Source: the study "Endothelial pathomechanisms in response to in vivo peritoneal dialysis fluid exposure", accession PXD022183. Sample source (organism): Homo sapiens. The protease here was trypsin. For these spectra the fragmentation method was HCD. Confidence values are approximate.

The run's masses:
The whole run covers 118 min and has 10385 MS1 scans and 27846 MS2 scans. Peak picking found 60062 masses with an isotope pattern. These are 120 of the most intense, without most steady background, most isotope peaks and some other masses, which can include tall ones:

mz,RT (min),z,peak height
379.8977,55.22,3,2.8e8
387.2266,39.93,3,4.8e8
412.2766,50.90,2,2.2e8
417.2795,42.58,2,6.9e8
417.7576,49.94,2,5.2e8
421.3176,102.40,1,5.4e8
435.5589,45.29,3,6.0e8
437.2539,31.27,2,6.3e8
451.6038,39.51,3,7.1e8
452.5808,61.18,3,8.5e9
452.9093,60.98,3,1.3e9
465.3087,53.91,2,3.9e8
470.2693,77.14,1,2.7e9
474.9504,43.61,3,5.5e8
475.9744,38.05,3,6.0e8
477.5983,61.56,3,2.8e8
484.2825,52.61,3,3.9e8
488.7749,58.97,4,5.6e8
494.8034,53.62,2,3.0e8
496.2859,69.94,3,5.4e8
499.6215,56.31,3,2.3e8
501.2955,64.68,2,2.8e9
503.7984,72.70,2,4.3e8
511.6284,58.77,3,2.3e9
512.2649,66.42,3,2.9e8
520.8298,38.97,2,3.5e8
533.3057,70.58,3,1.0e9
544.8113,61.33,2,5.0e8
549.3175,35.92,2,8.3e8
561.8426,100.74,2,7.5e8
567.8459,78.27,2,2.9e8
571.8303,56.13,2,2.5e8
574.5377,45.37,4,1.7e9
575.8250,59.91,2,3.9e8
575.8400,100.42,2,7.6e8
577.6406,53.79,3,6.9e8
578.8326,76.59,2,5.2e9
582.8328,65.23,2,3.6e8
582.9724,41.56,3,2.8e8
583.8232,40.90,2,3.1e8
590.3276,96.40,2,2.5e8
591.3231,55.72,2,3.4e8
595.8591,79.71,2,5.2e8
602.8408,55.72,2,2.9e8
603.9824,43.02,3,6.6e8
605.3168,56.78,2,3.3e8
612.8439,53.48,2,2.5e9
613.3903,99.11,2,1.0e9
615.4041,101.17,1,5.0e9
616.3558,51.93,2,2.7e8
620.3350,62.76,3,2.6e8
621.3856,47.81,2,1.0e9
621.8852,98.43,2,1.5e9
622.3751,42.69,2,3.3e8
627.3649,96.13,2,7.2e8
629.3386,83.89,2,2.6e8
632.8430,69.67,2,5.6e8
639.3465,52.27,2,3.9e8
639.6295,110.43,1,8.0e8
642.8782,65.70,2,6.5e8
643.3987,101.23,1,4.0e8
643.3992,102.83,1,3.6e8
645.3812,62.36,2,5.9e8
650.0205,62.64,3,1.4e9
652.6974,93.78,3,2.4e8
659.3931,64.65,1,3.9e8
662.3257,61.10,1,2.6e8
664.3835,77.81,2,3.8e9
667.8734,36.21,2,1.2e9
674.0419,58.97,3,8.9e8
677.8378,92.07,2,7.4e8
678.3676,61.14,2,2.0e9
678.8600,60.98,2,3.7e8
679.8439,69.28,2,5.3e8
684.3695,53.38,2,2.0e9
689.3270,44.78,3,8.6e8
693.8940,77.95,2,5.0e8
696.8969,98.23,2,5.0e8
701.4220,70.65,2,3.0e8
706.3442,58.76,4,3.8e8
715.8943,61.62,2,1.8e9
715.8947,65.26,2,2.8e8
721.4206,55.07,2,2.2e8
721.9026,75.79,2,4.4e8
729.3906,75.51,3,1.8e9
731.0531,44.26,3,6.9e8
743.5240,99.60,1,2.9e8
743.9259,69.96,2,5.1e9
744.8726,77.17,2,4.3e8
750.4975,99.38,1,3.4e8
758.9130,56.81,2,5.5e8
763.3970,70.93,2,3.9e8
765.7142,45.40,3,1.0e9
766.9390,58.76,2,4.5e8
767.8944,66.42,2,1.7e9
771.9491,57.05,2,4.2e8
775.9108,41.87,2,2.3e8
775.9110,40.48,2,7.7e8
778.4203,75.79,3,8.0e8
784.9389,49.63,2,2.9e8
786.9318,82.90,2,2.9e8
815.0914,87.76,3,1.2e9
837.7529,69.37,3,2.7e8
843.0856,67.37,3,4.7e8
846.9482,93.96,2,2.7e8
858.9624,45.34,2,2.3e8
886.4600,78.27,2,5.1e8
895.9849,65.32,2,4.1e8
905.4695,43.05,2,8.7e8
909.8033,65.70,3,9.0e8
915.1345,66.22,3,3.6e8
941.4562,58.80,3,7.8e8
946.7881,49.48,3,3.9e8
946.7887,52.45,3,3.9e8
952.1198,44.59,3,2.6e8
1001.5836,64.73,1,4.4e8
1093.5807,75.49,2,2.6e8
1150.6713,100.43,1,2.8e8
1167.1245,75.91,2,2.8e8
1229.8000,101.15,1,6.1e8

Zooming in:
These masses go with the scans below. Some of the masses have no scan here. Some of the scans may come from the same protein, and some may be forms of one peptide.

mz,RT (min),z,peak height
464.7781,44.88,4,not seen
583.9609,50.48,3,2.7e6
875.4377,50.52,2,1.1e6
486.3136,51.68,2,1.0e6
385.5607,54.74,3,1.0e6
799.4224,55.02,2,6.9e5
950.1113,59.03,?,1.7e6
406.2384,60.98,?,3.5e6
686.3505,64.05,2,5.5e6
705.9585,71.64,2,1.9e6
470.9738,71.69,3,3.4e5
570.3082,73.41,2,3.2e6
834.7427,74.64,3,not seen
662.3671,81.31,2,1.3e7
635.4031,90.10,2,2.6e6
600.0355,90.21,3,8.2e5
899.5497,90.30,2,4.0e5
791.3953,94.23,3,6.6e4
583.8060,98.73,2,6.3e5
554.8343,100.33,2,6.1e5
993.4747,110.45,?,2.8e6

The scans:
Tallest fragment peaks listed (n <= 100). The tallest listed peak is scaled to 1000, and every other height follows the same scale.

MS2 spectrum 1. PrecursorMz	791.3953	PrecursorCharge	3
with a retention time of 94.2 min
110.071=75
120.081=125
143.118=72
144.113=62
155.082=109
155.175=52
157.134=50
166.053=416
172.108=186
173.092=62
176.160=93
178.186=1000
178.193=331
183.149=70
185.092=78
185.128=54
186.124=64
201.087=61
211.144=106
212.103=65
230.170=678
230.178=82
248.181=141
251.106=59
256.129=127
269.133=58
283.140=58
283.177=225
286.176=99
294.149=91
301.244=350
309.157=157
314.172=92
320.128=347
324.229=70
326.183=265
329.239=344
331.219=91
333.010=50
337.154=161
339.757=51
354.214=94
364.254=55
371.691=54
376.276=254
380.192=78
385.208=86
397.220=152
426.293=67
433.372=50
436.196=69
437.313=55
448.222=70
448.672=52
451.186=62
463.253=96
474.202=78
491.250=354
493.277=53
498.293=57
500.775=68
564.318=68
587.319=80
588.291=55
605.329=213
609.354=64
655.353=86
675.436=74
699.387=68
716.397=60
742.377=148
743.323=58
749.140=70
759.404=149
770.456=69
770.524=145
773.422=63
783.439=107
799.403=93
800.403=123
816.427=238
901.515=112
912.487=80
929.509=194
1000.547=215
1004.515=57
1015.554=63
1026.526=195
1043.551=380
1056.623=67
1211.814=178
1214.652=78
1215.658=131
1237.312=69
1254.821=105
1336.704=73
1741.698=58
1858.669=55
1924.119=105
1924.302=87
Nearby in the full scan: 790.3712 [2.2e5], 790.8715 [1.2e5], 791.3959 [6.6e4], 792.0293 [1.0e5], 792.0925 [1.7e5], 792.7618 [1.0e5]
Peaks accounted for: -
Proposed peptides: unassigned

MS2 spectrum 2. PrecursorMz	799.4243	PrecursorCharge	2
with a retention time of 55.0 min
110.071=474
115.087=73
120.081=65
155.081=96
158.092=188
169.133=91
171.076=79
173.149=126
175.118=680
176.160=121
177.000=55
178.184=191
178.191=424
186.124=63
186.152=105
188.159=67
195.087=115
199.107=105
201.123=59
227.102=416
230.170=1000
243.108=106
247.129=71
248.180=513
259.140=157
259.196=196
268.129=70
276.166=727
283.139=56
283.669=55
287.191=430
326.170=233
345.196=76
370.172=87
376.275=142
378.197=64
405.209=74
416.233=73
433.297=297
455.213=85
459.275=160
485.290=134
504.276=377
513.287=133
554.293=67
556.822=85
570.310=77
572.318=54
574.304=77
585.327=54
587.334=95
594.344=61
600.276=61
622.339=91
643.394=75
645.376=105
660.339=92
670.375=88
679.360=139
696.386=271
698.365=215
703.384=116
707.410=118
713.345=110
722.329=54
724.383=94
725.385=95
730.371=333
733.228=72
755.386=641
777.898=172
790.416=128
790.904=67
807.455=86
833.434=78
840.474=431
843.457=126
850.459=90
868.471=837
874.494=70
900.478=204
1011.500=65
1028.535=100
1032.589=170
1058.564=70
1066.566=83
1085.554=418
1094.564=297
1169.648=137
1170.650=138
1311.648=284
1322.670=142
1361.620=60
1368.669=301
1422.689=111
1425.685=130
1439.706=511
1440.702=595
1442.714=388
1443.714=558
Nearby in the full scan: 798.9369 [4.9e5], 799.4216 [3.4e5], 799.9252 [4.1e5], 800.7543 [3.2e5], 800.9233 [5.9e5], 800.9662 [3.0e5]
Peaks accounted for:
175.12 y1
276.17 y2
405.21 y3
504.28 y4
730.37 y6
843.46 y7
900.48 y8
1028.54 y9
1085.55 y10
1311.65 y12
287.19 b1
513.29 b3
570.31 b4
698.37 b5
755.39 b6
868.47 b7
1094.56 b9
1322.67 b11
158.09 y1-NH3
259.14 y2-NH3
713.35 y6-NH3
1011.50 y9-NH3
850.46 b7-H2O
259.20 a1
485.29 a3
670.38 a5
840.47 a7
1066.57 a9
790.42 p-H2O(2+)
790.90 p-NH3(2+)
243.11 internal-GQG
326.17 internal-PEV
455.21 internal-PEVE
230.17 intact tag
Proposed peptides:
  [+229.1629]-GPEGQGLPEVETR - 0.99

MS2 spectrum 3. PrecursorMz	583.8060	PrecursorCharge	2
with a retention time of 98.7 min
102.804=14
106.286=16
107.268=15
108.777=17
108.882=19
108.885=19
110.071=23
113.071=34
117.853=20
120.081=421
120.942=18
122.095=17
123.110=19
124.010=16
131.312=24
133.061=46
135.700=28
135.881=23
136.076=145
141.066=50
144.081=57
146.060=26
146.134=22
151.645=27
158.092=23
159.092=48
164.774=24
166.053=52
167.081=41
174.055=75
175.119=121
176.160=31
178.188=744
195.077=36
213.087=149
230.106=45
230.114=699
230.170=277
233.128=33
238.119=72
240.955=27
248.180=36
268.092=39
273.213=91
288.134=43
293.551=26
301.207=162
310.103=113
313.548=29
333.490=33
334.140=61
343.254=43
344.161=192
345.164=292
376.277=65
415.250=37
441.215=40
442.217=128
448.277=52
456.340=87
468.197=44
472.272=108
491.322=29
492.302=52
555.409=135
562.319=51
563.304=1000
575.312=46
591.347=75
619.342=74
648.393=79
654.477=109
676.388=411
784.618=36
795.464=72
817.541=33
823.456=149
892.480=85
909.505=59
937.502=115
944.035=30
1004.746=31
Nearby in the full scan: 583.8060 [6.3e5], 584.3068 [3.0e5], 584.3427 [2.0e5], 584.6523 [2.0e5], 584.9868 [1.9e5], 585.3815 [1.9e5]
Peaks accounted for:
133.06 y1
230.11 y2
344.16 y3
301.21 b1
448.28 b2
563.30 b3
676.39 b4
823.46 b5
937.50 b6
213.09 y2-NH3
273.21 a1
648.39 a4
795.46 a5
909.51 a6
120.08 imm F
230.17 intact tag
Proposed peptides:
  [+229.1629]-AFDLFNPN - 0.99

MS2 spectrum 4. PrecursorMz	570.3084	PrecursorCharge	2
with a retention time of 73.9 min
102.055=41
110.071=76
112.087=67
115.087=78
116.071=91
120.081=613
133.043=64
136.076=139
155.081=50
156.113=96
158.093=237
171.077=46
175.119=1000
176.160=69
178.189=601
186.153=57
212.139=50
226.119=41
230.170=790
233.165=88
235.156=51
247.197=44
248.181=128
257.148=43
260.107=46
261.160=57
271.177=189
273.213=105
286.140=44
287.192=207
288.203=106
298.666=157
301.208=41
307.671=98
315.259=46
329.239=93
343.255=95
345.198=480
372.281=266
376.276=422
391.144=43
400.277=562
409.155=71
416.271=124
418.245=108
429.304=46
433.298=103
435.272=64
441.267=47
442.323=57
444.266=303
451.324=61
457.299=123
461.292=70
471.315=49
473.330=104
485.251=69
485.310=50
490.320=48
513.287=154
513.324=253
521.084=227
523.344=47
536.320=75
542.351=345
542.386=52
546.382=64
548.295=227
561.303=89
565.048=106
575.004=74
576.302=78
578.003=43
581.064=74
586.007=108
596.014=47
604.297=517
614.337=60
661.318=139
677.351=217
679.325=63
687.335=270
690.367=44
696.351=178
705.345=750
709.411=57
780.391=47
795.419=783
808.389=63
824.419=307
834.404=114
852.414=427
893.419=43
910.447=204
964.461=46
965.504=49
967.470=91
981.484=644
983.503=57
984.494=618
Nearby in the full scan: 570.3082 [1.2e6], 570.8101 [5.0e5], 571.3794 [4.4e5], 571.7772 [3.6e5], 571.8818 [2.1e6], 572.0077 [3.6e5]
Peaks accounted for:
175.12 y1
288.20 y2
435.27 y3
536.32 y4
696.35 y5
795.42 y6
345.20 b1
444.27 b2
604.30 b3
705.35 b4
852.41 b5
965.50 b6
158.09 y1-NH3
271.18 y2-NH3
418.25 y3-NH3
679.33 y5-NH3
687.34 b4-H2O
834.40 b5-H2O
416.27 a2
576.30 a3
677.35 a4
824.42 a5
561.30 p-H2O(2+)
391.14 internal-C[+57.0215]TF-H2O
409.16 internal-C[+57.0215]TF
112.09 imm R-NH3
120.08 imm F
133.04 imm C(cam)
230.17 intact tag
Proposed peptides:
  [+229.1629]-DVC[+57.0215]TFLR - 0.99

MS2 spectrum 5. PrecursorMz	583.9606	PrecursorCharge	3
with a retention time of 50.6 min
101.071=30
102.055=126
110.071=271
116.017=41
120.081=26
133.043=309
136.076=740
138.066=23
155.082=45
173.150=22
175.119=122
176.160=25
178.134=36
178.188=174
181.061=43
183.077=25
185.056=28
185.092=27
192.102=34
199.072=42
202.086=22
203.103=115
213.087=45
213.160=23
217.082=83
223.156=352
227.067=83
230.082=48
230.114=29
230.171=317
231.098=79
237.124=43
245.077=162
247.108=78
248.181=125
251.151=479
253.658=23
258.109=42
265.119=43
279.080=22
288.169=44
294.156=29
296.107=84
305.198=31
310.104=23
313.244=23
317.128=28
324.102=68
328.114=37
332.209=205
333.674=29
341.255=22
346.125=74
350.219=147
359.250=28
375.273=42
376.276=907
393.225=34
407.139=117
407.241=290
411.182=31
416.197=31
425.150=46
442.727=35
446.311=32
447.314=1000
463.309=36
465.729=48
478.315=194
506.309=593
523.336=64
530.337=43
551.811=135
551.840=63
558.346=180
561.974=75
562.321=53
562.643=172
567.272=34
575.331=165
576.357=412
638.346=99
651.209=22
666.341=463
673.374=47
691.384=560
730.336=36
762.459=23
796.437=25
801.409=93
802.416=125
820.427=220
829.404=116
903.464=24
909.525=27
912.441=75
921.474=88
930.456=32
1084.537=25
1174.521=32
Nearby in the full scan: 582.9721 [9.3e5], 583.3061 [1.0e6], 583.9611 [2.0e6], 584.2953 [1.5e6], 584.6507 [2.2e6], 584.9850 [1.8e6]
Peaks accounted for:
376.28 y1
447.31 y2
576.36 y3
691.38 y4
820.43 y5
921.47 y6
1084.54 y7
251.15 b2
350.22 b3
407.24 b4
506.31 b5
253.66 b5(2+)
666.34 b6
333.67 b6(2+)
829.40 b7
930.46 b8
465.73 b8(2+)
1174.52 b10
359.25 y1-NH3
558.35 y3-H2O
673.37 y4-H2O
802.42 y5-H2O
903.46 y6-H2O
332.21 b3-H2O
912.44 b8-H2O
223.16 a2
478.32 a5
638.35 a6
801.41 a7
203.10 internal-TE-CO
213.09 internal-TE-H2O
213.16 internal-LV
217.08 internal-ED-CO
227.07 internal-ED-H2O
231.10 internal-TE
237.12 internal-YT-CO
245.08 internal-ED
247.11 internal-YT-H2O
265.12 internal-YT
296.11 internal-C[+57.0215]Y-CO
317.13 internal-GVC[+57.0215]
324.10 internal-C[+57.0215]Y
328.11 internal-TED-H2O
346.13 internal-TED
407.14 internal-C[+57.0215]YT-H2O
416.20 internal-VGVC[+57.0215]
425.15 internal-C[+57.0215]YT
102.06 imm E
110.07 imm H
133.04 imm C(cam)
136.08 imm Y
230.17 intact tag
Proposed peptides:
  HLVGVC[+57.0215]YTEDEAK[+229.1629] - 0.99

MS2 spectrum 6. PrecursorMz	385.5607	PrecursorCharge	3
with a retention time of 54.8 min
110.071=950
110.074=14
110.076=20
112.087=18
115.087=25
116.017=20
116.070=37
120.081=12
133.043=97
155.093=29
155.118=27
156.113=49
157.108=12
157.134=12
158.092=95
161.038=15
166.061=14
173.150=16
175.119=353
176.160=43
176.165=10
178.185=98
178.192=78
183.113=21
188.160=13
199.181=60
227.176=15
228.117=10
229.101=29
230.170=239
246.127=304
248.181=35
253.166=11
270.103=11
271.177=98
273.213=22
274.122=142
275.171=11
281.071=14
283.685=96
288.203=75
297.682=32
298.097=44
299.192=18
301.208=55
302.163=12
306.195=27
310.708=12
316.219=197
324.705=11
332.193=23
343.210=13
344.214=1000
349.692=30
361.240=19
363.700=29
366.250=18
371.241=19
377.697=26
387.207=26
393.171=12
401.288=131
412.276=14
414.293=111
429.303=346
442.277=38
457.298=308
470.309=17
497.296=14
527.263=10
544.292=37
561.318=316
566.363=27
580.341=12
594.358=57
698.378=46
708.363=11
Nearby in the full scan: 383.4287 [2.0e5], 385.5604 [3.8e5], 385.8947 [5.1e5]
Peaks accounted for:
175.12 y1
288.20 y2
401.29 y3
561.32 y4
698.38 y5
349.69 y5(2+)
344.21 b1
457.30 b2
594.36 b3
297.68 b3(2+)
377.70 b4(2+)
157.11 y1-H2O
158.09 y1-NH3
271.18 y2-NH3
544.29 y4-NH3
316.22 a1
429.30 a2
566.36 a3
199.18 internal-LI-CO
227.18 internal-LI
246.13 internal-C[+57.0215]L-CO
270.10 internal-HC[+57.0215]-CO
274.12 internal-C[+57.0215]L
298.10 internal-HC[+57.0215]
387.21 internal-C[+57.0215]LI
110.07 imm H
112.09 imm R-NH3
133.04 imm C(cam)
230.17 intact tag
Proposed peptides:
  [+229.1629]-NIHC[+57.0215]LIR - 0.99

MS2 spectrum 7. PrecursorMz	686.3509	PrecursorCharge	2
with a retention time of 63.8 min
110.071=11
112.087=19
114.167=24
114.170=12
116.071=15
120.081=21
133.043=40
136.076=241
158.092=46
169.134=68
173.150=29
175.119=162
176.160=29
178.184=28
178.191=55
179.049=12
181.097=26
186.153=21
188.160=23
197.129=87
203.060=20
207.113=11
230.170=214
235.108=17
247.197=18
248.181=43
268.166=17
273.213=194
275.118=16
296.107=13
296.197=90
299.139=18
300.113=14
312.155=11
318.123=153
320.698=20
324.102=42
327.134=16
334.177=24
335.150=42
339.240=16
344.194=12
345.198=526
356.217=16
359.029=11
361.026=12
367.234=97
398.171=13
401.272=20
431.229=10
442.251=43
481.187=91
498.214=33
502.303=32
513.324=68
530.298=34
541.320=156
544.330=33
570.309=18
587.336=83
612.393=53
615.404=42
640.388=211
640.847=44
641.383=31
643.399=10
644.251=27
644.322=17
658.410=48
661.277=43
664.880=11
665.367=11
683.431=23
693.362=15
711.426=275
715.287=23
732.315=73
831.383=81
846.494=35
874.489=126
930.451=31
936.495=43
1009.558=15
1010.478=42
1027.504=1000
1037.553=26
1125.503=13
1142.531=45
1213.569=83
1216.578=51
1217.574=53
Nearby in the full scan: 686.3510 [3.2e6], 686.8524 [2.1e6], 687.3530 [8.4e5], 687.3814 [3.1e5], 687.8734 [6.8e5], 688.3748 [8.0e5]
Peaks accounted for:
175.12 y1
335.15 y2
498.21 y3
661.28 y4
732.32 y5
831.38 y6
930.45 y7
1027.50 y8
345.20 b1
442.25 b2
541.32 b3
640.39 b4
711.43 b5
874.49 b6
1037.55 b7
158.09 y1-NH3
318.12 y2-NH3
481.19 y3-NH3
644.25 y4-NH3
715.29 y5-NH3
1010.48 y8-NH3
513.32 a3
612.39 a4
683.43 a5
846.49 a6
1009.56 a7
169.13 internal-PV-CO
197.13 internal-PV
207.11 internal-AY-CO
235.11 internal-AY
296.11 internal-YC[+57.0215]-CO
296.20 internal-PVV
299.14 internal-YY-CO
324.10 internal-YC[+57.0215]
327.13 internal-YY
334.18 internal-VAY
367.23 internal-PVVA
398.17 internal-AYY
530.30 internal-PVVAY
693.36 internal-PVVAYY
112.09 imm R-NH3
133.04 imm C(cam)
136.08 imm Y
230.17 intact tag
Proposed peptides:
  [+229.1629]-DPVVAYYC[+57.0215]R - 0.99

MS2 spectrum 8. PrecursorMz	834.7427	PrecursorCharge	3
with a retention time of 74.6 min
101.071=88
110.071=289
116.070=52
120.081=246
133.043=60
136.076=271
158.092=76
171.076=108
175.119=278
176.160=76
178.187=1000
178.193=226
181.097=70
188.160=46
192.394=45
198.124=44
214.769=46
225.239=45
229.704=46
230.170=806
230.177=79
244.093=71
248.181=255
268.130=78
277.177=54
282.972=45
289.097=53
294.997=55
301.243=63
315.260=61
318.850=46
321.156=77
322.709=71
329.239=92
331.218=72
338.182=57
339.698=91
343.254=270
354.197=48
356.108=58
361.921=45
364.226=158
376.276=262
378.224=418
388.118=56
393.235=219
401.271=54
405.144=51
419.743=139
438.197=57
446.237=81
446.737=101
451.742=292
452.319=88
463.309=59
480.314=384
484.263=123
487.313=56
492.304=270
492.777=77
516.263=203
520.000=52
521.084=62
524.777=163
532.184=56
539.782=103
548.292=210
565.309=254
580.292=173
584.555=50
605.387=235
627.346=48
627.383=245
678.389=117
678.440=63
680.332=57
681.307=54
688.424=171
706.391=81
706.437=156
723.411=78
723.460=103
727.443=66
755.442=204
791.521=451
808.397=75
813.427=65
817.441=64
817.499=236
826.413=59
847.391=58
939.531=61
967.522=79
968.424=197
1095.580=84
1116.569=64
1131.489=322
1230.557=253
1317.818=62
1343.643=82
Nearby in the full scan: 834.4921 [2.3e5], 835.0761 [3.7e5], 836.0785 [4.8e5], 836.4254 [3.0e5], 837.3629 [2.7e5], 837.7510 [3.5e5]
Peaks accounted for:
175.12 y1
338.18 y2
565.31 y4
680.33 y5
808.40 y6
968.42 y7
1131.49 y8
1230.56 y9
1343.64 y10
343.25 b1
480.31 b2
627.38 b3
755.44 b4
378.22 b4(2+)
451.74 b5(2+)
516.26 b6(2+)
580.29 b7(2+)
158.09 y1-NH3
321.16 y2-NH3
967.52 b6-CH4SO
1095.58 b7-CH4SO
315.26 a1
452.32 a2
727.44 a4
405.14 internal-QM[+15.9949]E
532.18 internal-C[+57.0215]QDQ
101.07 imm Q
110.07 imm H
120.08 imm F
133.04 imm C(cam)
136.08 imm Y
230.17 intact tag
Proposed peptides:
  [+229.1629]-LHFQM[+15.9949]EQIVYC[+57.0215]QDQVYR - 0.99

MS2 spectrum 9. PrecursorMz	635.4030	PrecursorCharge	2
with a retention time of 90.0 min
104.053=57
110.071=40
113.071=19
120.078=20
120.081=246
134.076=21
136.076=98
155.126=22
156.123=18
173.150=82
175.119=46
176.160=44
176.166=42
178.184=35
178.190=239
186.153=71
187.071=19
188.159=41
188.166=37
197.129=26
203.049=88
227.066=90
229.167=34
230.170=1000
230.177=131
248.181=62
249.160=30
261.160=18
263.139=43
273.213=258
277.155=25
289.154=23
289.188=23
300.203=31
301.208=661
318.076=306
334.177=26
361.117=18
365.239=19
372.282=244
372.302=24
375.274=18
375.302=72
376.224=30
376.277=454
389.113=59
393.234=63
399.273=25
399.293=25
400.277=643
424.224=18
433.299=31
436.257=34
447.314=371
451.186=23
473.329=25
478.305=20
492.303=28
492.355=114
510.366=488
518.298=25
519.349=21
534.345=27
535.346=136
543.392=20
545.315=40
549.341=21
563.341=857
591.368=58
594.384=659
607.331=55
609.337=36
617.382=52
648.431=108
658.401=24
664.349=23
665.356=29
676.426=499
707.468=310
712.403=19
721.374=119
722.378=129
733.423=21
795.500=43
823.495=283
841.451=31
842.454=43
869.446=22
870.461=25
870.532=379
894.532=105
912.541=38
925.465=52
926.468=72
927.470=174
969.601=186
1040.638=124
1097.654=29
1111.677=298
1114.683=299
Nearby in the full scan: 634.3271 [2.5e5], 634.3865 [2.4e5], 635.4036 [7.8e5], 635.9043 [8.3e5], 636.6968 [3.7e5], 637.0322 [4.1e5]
Peaks accounted for:
376.28 y1
447.31 y2
594.38 y3
707.47 y4
870.53 y5
969.60 y6
301.21 b1
400.28 b2
563.34 b3
676.43 b4
823.50 b5
894.53 b6
273.21 a1
372.28 a2
535.35 a3
648.43 a4
795.50 a5
249.16 internal-YI-CO
261.16 internal-IF
263.14 internal-VY
277.16 internal-YI
376.22 internal-VYI
424.22 internal-YIF
120.08 imm F
136.08 imm Y
230.17 intact tag
Proposed peptides:
  [+229.1629]-AVYIFAK[+229.1629] - 0.99

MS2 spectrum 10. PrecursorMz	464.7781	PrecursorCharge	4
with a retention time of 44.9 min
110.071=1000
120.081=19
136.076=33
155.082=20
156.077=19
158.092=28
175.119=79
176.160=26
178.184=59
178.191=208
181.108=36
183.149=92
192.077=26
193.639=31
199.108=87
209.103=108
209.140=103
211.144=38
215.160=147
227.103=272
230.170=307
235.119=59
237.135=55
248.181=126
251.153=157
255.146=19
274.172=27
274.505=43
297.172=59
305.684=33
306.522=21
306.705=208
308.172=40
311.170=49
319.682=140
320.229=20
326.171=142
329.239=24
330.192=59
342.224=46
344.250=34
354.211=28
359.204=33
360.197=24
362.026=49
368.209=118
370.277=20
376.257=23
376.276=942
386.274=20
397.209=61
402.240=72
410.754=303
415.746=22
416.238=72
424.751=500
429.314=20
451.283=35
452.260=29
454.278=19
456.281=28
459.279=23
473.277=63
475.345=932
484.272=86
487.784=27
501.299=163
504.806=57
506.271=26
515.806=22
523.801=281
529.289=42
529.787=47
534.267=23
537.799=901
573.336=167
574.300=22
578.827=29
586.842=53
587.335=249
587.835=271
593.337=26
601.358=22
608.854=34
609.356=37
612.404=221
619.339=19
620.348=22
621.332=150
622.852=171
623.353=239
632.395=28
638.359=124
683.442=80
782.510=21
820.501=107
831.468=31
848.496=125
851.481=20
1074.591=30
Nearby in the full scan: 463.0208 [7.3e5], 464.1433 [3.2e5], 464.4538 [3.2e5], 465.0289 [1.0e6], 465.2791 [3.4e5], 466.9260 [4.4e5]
Peaks accounted for:
376.28 y1
475.35 y2
612.40 y3
306.71 y3(2+)
683.44 y4
342.22 y4(2+)
782.51 y5
456.28 y6(2+)
504.81 y7(2+)
386.27 b1
193.64 b1(2+)
501.30 b2
251.15 b2(2+)
638.36 b3
319.68 b3(2+)
368.21 b4(2+)
848.50 b5
424.75 b5(2+)
473.28 b6(2+)
1074.59 b7
537.80 b7(2+)
587.34 b8(2+)
622.85 b9(2+)
601.36 y9-NH3(2+)
484.27 b2-NH3
620.35 b3-H2O
621.33 b3-NH3
311.17 b3-NH3(2+)
359.20 b4-H2O(2+)
831.47 b5-NH3
415.75 b5-H2O(2+)
416.24 b5-NH3(2+)
529.29 b7-NH3(2+)
820.50 a5
181.11 internal-AH-CO
183.15 internal-PL-CO
199.11 internal-PE-CO
209.10 internal-AH
209.14 internal-HV-CO
211.14 internal-PL
227.10 internal-PE
235.12 internal-HP
237.14 internal-HV
308.17 internal-VAH
326.17 internal-PEV
397.21 internal-PEVA
534.27 internal-PEVAH
110.07 imm H
230.17 intact tag
529.79 b7-NH3(2+) 13C
587.84 b8(2+) 13C
623.35 b9(2+) 13C
Proposed peptides:
  [+229.1629]-RDHPLPEVAHVK[+229.1629] - 0.99

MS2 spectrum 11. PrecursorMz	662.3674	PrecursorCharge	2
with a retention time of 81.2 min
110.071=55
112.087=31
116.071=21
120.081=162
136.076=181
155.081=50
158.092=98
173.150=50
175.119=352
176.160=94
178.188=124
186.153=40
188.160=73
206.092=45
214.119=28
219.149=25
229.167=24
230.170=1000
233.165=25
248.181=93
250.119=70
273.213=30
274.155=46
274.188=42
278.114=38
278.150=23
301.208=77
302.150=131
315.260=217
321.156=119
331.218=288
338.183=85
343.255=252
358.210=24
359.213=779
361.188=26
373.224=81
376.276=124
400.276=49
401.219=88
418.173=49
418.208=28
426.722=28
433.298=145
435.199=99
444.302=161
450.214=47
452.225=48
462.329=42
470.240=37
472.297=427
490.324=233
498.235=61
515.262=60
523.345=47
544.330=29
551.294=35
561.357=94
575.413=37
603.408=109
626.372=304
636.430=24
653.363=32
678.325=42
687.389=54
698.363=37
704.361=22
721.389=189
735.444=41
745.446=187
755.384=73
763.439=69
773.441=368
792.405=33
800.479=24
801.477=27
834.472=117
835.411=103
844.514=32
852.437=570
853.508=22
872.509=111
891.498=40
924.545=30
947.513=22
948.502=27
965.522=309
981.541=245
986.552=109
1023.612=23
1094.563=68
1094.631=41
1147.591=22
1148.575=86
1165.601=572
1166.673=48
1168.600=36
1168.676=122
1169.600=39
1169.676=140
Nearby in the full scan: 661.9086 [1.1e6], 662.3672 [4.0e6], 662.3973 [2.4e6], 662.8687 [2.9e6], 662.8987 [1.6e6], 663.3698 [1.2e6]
Peaks accounted for:
175.12 y1
338.18 y2
452.23 y3
551.29 y4
698.36 y5
755.38 y6
852.44 y7
426.72 y7(2+)
965.52 y8
359.21 b1
472.30 b2
626.37 b4
773.44 b5
872.51 b6
986.55 b7
158.09 y1-NH3
321.16 y2-NH3
435.20 y3-NH3
835.41 y7-NH3
418.21 y7-NH3(2+)
948.50 y8-NH3
331.22 a1
444.30 a2
745.45 a5
844.51 a6
653.36 p-H2O(2+)
155.08 internal-PG
214.12 internal-VN
250.12 internal-NY-CO
278.11 internal-NY
302.15 internal-PGF
361.19 internal-FVN
401.22 internal-PGFV
515.26 internal-PGFVN
678.33 internal-PGFVNY
112.09 imm R-NH3
120.08 imm F
136.08 imm Y
230.17 intact tag
Proposed peptides:
  [+229.1629]-ELPGFVNYR - 0.99

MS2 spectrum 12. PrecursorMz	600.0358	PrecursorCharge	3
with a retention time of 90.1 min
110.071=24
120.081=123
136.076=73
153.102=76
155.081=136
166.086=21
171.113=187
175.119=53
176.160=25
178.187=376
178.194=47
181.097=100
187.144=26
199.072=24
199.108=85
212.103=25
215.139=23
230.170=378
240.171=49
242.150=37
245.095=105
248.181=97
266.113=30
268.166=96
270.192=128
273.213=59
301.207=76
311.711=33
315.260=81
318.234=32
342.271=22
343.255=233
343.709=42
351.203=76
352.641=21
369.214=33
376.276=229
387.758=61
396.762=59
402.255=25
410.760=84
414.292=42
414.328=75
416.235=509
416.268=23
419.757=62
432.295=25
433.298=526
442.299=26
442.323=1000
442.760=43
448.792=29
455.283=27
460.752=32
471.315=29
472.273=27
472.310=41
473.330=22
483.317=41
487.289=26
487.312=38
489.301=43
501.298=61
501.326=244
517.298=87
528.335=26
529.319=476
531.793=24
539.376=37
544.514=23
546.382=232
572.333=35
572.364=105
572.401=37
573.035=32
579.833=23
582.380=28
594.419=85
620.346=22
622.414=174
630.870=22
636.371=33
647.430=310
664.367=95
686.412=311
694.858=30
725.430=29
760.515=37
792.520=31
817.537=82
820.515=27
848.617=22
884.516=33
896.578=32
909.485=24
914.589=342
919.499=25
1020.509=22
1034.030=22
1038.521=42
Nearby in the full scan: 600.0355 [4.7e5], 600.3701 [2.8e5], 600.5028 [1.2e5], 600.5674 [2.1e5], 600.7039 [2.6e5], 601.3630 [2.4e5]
Peaks accounted for:
376.28 y1
433.30 y2
546.38 y3
647.43 y4
760.52 y5
817.54 y6
914.59 y7
343.26 b1
442.32 b2
539.38 b3
686.41 b4
884.52 b6
416.27 y2-NH3
896.58 y7-H2O
448.79 y7-H2O(2+)
622.41 b4-CH4SO
820.52 b6-CH4SO
315.26 a1
414.33 a2
268.17 internal-PGL
369.21 internal-TPGL
230.17 intact tag
Proposed peptides:
  [+229.1629]-LVPM[+15.9949]PTPGLTLGK[+229.1629] - 0.98

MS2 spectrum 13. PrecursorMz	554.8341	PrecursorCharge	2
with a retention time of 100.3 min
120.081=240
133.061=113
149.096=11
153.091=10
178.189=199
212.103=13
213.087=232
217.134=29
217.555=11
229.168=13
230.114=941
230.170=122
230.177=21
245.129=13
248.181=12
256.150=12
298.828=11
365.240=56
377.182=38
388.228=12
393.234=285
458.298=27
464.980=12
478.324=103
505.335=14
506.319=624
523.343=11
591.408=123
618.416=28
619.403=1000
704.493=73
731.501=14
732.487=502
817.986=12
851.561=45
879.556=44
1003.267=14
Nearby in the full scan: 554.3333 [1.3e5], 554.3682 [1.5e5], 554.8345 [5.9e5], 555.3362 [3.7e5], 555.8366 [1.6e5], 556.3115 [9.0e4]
Peaks accounted for:
133.06 y1
230.11 y2
377.18 y3
393.23 b1
506.32 b2
619.40 b3
732.49 b4
879.56 b5
212.10 y2-H2O
213.09 y2-NH3
365.24 a1
478.32 a2
591.41 a3
704.49 a4
851.56 a5
217.13 internal-FP-CO
245.13 internal-FP
120.08 imm F
230.17 intact tag
Proposed peptides:
  [+229.1629]-YLLLFPN - 0.99

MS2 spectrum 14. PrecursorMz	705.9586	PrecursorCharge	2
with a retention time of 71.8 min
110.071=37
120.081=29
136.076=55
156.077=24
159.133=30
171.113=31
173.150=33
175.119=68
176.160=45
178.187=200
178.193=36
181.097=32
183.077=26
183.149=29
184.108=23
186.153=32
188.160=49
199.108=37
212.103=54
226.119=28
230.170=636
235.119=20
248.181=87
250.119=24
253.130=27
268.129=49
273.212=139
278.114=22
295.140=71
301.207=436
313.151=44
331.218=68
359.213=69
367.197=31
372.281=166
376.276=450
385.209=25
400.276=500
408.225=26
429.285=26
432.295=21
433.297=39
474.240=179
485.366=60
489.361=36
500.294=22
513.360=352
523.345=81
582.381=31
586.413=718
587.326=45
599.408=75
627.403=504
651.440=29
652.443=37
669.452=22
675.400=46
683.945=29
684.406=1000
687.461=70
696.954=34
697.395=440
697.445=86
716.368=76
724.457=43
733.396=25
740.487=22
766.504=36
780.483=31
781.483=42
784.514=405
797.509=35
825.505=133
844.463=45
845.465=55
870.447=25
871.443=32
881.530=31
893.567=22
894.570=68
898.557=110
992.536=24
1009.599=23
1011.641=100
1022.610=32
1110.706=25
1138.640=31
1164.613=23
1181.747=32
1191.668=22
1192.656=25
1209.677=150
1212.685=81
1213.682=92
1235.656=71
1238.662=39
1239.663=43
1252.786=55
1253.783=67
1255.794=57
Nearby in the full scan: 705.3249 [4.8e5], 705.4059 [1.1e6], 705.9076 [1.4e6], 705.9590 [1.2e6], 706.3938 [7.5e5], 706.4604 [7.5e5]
Peaks accounted for:
376.28 y1
489.36 y2
586.41 y3
687.46 y4
784.51 y5
898.56 y6
1011.64 y7
1110.71 y8
301.21 b1
400.28 b2
513.36 b3
627.40 b4
724.46 b5
825.51 b6
669.45 y4-H2O
766.50 y5-H2O
881.53 y6-NH3
273.21 a1
372.28 a2
485.37 a3
599.41 a4
797.51 a6
696.95 p-H2O(2+)
697.45 p-NH3(2+)
171.11 internal-PT-CO
181.10 internal-PT-H2O
184.11 internal-NP-CO
199.11 internal-PT
212.10 internal-NP
295.14 internal-NPT-H2O
313.15 internal-NPT
230.17 intact tag
Proposed peptides:
  [+229.1629]-AVLNPTPIK[+229.1629] - 0.99

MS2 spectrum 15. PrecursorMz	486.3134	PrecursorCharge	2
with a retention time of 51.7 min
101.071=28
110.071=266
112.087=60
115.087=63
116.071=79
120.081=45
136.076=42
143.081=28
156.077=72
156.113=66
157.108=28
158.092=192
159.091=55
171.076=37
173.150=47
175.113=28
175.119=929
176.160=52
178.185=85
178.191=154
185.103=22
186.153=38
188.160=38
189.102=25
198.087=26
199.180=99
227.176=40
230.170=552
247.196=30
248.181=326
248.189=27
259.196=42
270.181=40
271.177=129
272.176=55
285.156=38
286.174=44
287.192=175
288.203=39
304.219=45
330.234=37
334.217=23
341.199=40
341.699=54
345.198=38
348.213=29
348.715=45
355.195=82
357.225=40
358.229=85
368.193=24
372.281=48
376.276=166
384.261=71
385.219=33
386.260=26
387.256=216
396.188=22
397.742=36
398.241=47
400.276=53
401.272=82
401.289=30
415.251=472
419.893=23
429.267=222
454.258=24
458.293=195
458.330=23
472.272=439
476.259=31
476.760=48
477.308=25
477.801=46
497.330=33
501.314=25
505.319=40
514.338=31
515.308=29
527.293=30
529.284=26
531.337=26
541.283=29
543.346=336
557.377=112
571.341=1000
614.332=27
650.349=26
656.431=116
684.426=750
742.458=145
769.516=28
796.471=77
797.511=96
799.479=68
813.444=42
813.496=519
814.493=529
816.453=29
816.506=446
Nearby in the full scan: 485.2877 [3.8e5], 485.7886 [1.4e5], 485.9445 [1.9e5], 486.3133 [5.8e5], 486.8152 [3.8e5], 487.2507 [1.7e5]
Peaks accounted for:
175.12 y1
288.20 y2
401.29 y3
557.38 y5
287.19 b1
415.25 b2
472.27 b3
571.34 b4
684.43 b5
797.51 b6
157.11 y1-H2O
158.09 y1-NH3
271.18 y2-NH3
384.26 y3-NH3
454.26 b3-H2O
259.20 a1
387.26 a2
543.35 a4
656.43 a5
769.52 a6
477.31 p-H2O(2+)
477.80 p-NH3(2+)
199.18 internal-LI-CO
227.18 internal-LI
270.18 internal-GVL
285.16 internal-QGV
398.24 internal-QGVL
101.07 imm Q
112.09 imm R-NH3
230.17 intact tag
Proposed peptides:
  [+229.1629]-GQGVLIR - 0.95

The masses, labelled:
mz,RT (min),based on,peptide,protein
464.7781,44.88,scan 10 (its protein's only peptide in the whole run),[+229.1629]-RDHPLPEVAHVK[+229.1629],COX4I1 (rests on one peptide)
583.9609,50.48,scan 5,HLVGVC[+57.0215]YTEDEAK[+229.1629],CYC1
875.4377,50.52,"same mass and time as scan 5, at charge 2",HLVGVC[+57.0215]YTEDEAK[+229.1629],CYC1
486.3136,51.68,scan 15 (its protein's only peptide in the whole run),[+229.1629]-GQGVLIR,NCKAP1L (rests on one peptide)
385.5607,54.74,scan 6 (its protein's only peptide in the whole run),[+229.1629]-NIHC[+57.0215]LIR,BMP2K (rests on one peptide)
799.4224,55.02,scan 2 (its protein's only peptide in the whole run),[+229.1629]-GPEGQGLPEVETR,CCDC93 (rests on one peptide)
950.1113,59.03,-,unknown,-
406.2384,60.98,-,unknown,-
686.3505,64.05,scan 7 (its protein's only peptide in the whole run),[+229.1629]-DPVVAYYC[+57.0215]R,VTA1 (rests on one peptide)
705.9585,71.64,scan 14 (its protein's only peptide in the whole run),[+229.1629]-AVLNPTPIK[+229.1629],RHOG (rests on one peptide)
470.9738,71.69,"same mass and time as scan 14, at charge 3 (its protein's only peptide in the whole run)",[+229.1629]-AVLNPTPIK[+229.1629],RHOG (rests on one peptide)
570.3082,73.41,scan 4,[+229.1629]-DVC[+57.0215]TFLR,CYC1
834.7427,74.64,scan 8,[+229.1629]-LHFQM[+15.9949]EQIVYC[+57.0215]QDQVYR,MX1
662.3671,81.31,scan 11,[+229.1629]-ELPGFVNYR,MX1
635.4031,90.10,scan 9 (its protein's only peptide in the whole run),[+229.1629]-AVYIFAK[+229.1629],GSTT2B (or a close relative) (rests on one peptide)
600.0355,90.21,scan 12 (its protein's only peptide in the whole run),[+229.1629]-LVPM[+15.9949]PTPGLTLGK[+229.1629],ACADS (rests on one peptide)
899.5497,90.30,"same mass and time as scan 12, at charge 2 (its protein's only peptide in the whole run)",[+229.1629]-LVPM[+15.9949]PTPGLTLGK[+229.1629],ACADS (rests on one peptide)
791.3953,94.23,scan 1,unknown,-
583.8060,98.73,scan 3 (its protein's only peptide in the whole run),[+229.1629]-AFDLFNPN,MRPS23 (rests on one peptide)
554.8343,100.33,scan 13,[+229.1629]-YLLLFPN,ARHGEF7
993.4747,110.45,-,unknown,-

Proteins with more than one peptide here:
- Scans 4 and 5: 2 peptides of Cytochrome c1, heme protein, mitochondrial (CYC1, P08574). These scans cover residues 134-146 and 269-275 of its 325 residues.
- Scans 8 and 11: 2 peptides of Interferon-induced GTP-binding protein Mx1 (MX1, P20591). These scans cover residues 444-452 and 523-539 of its 662 residues.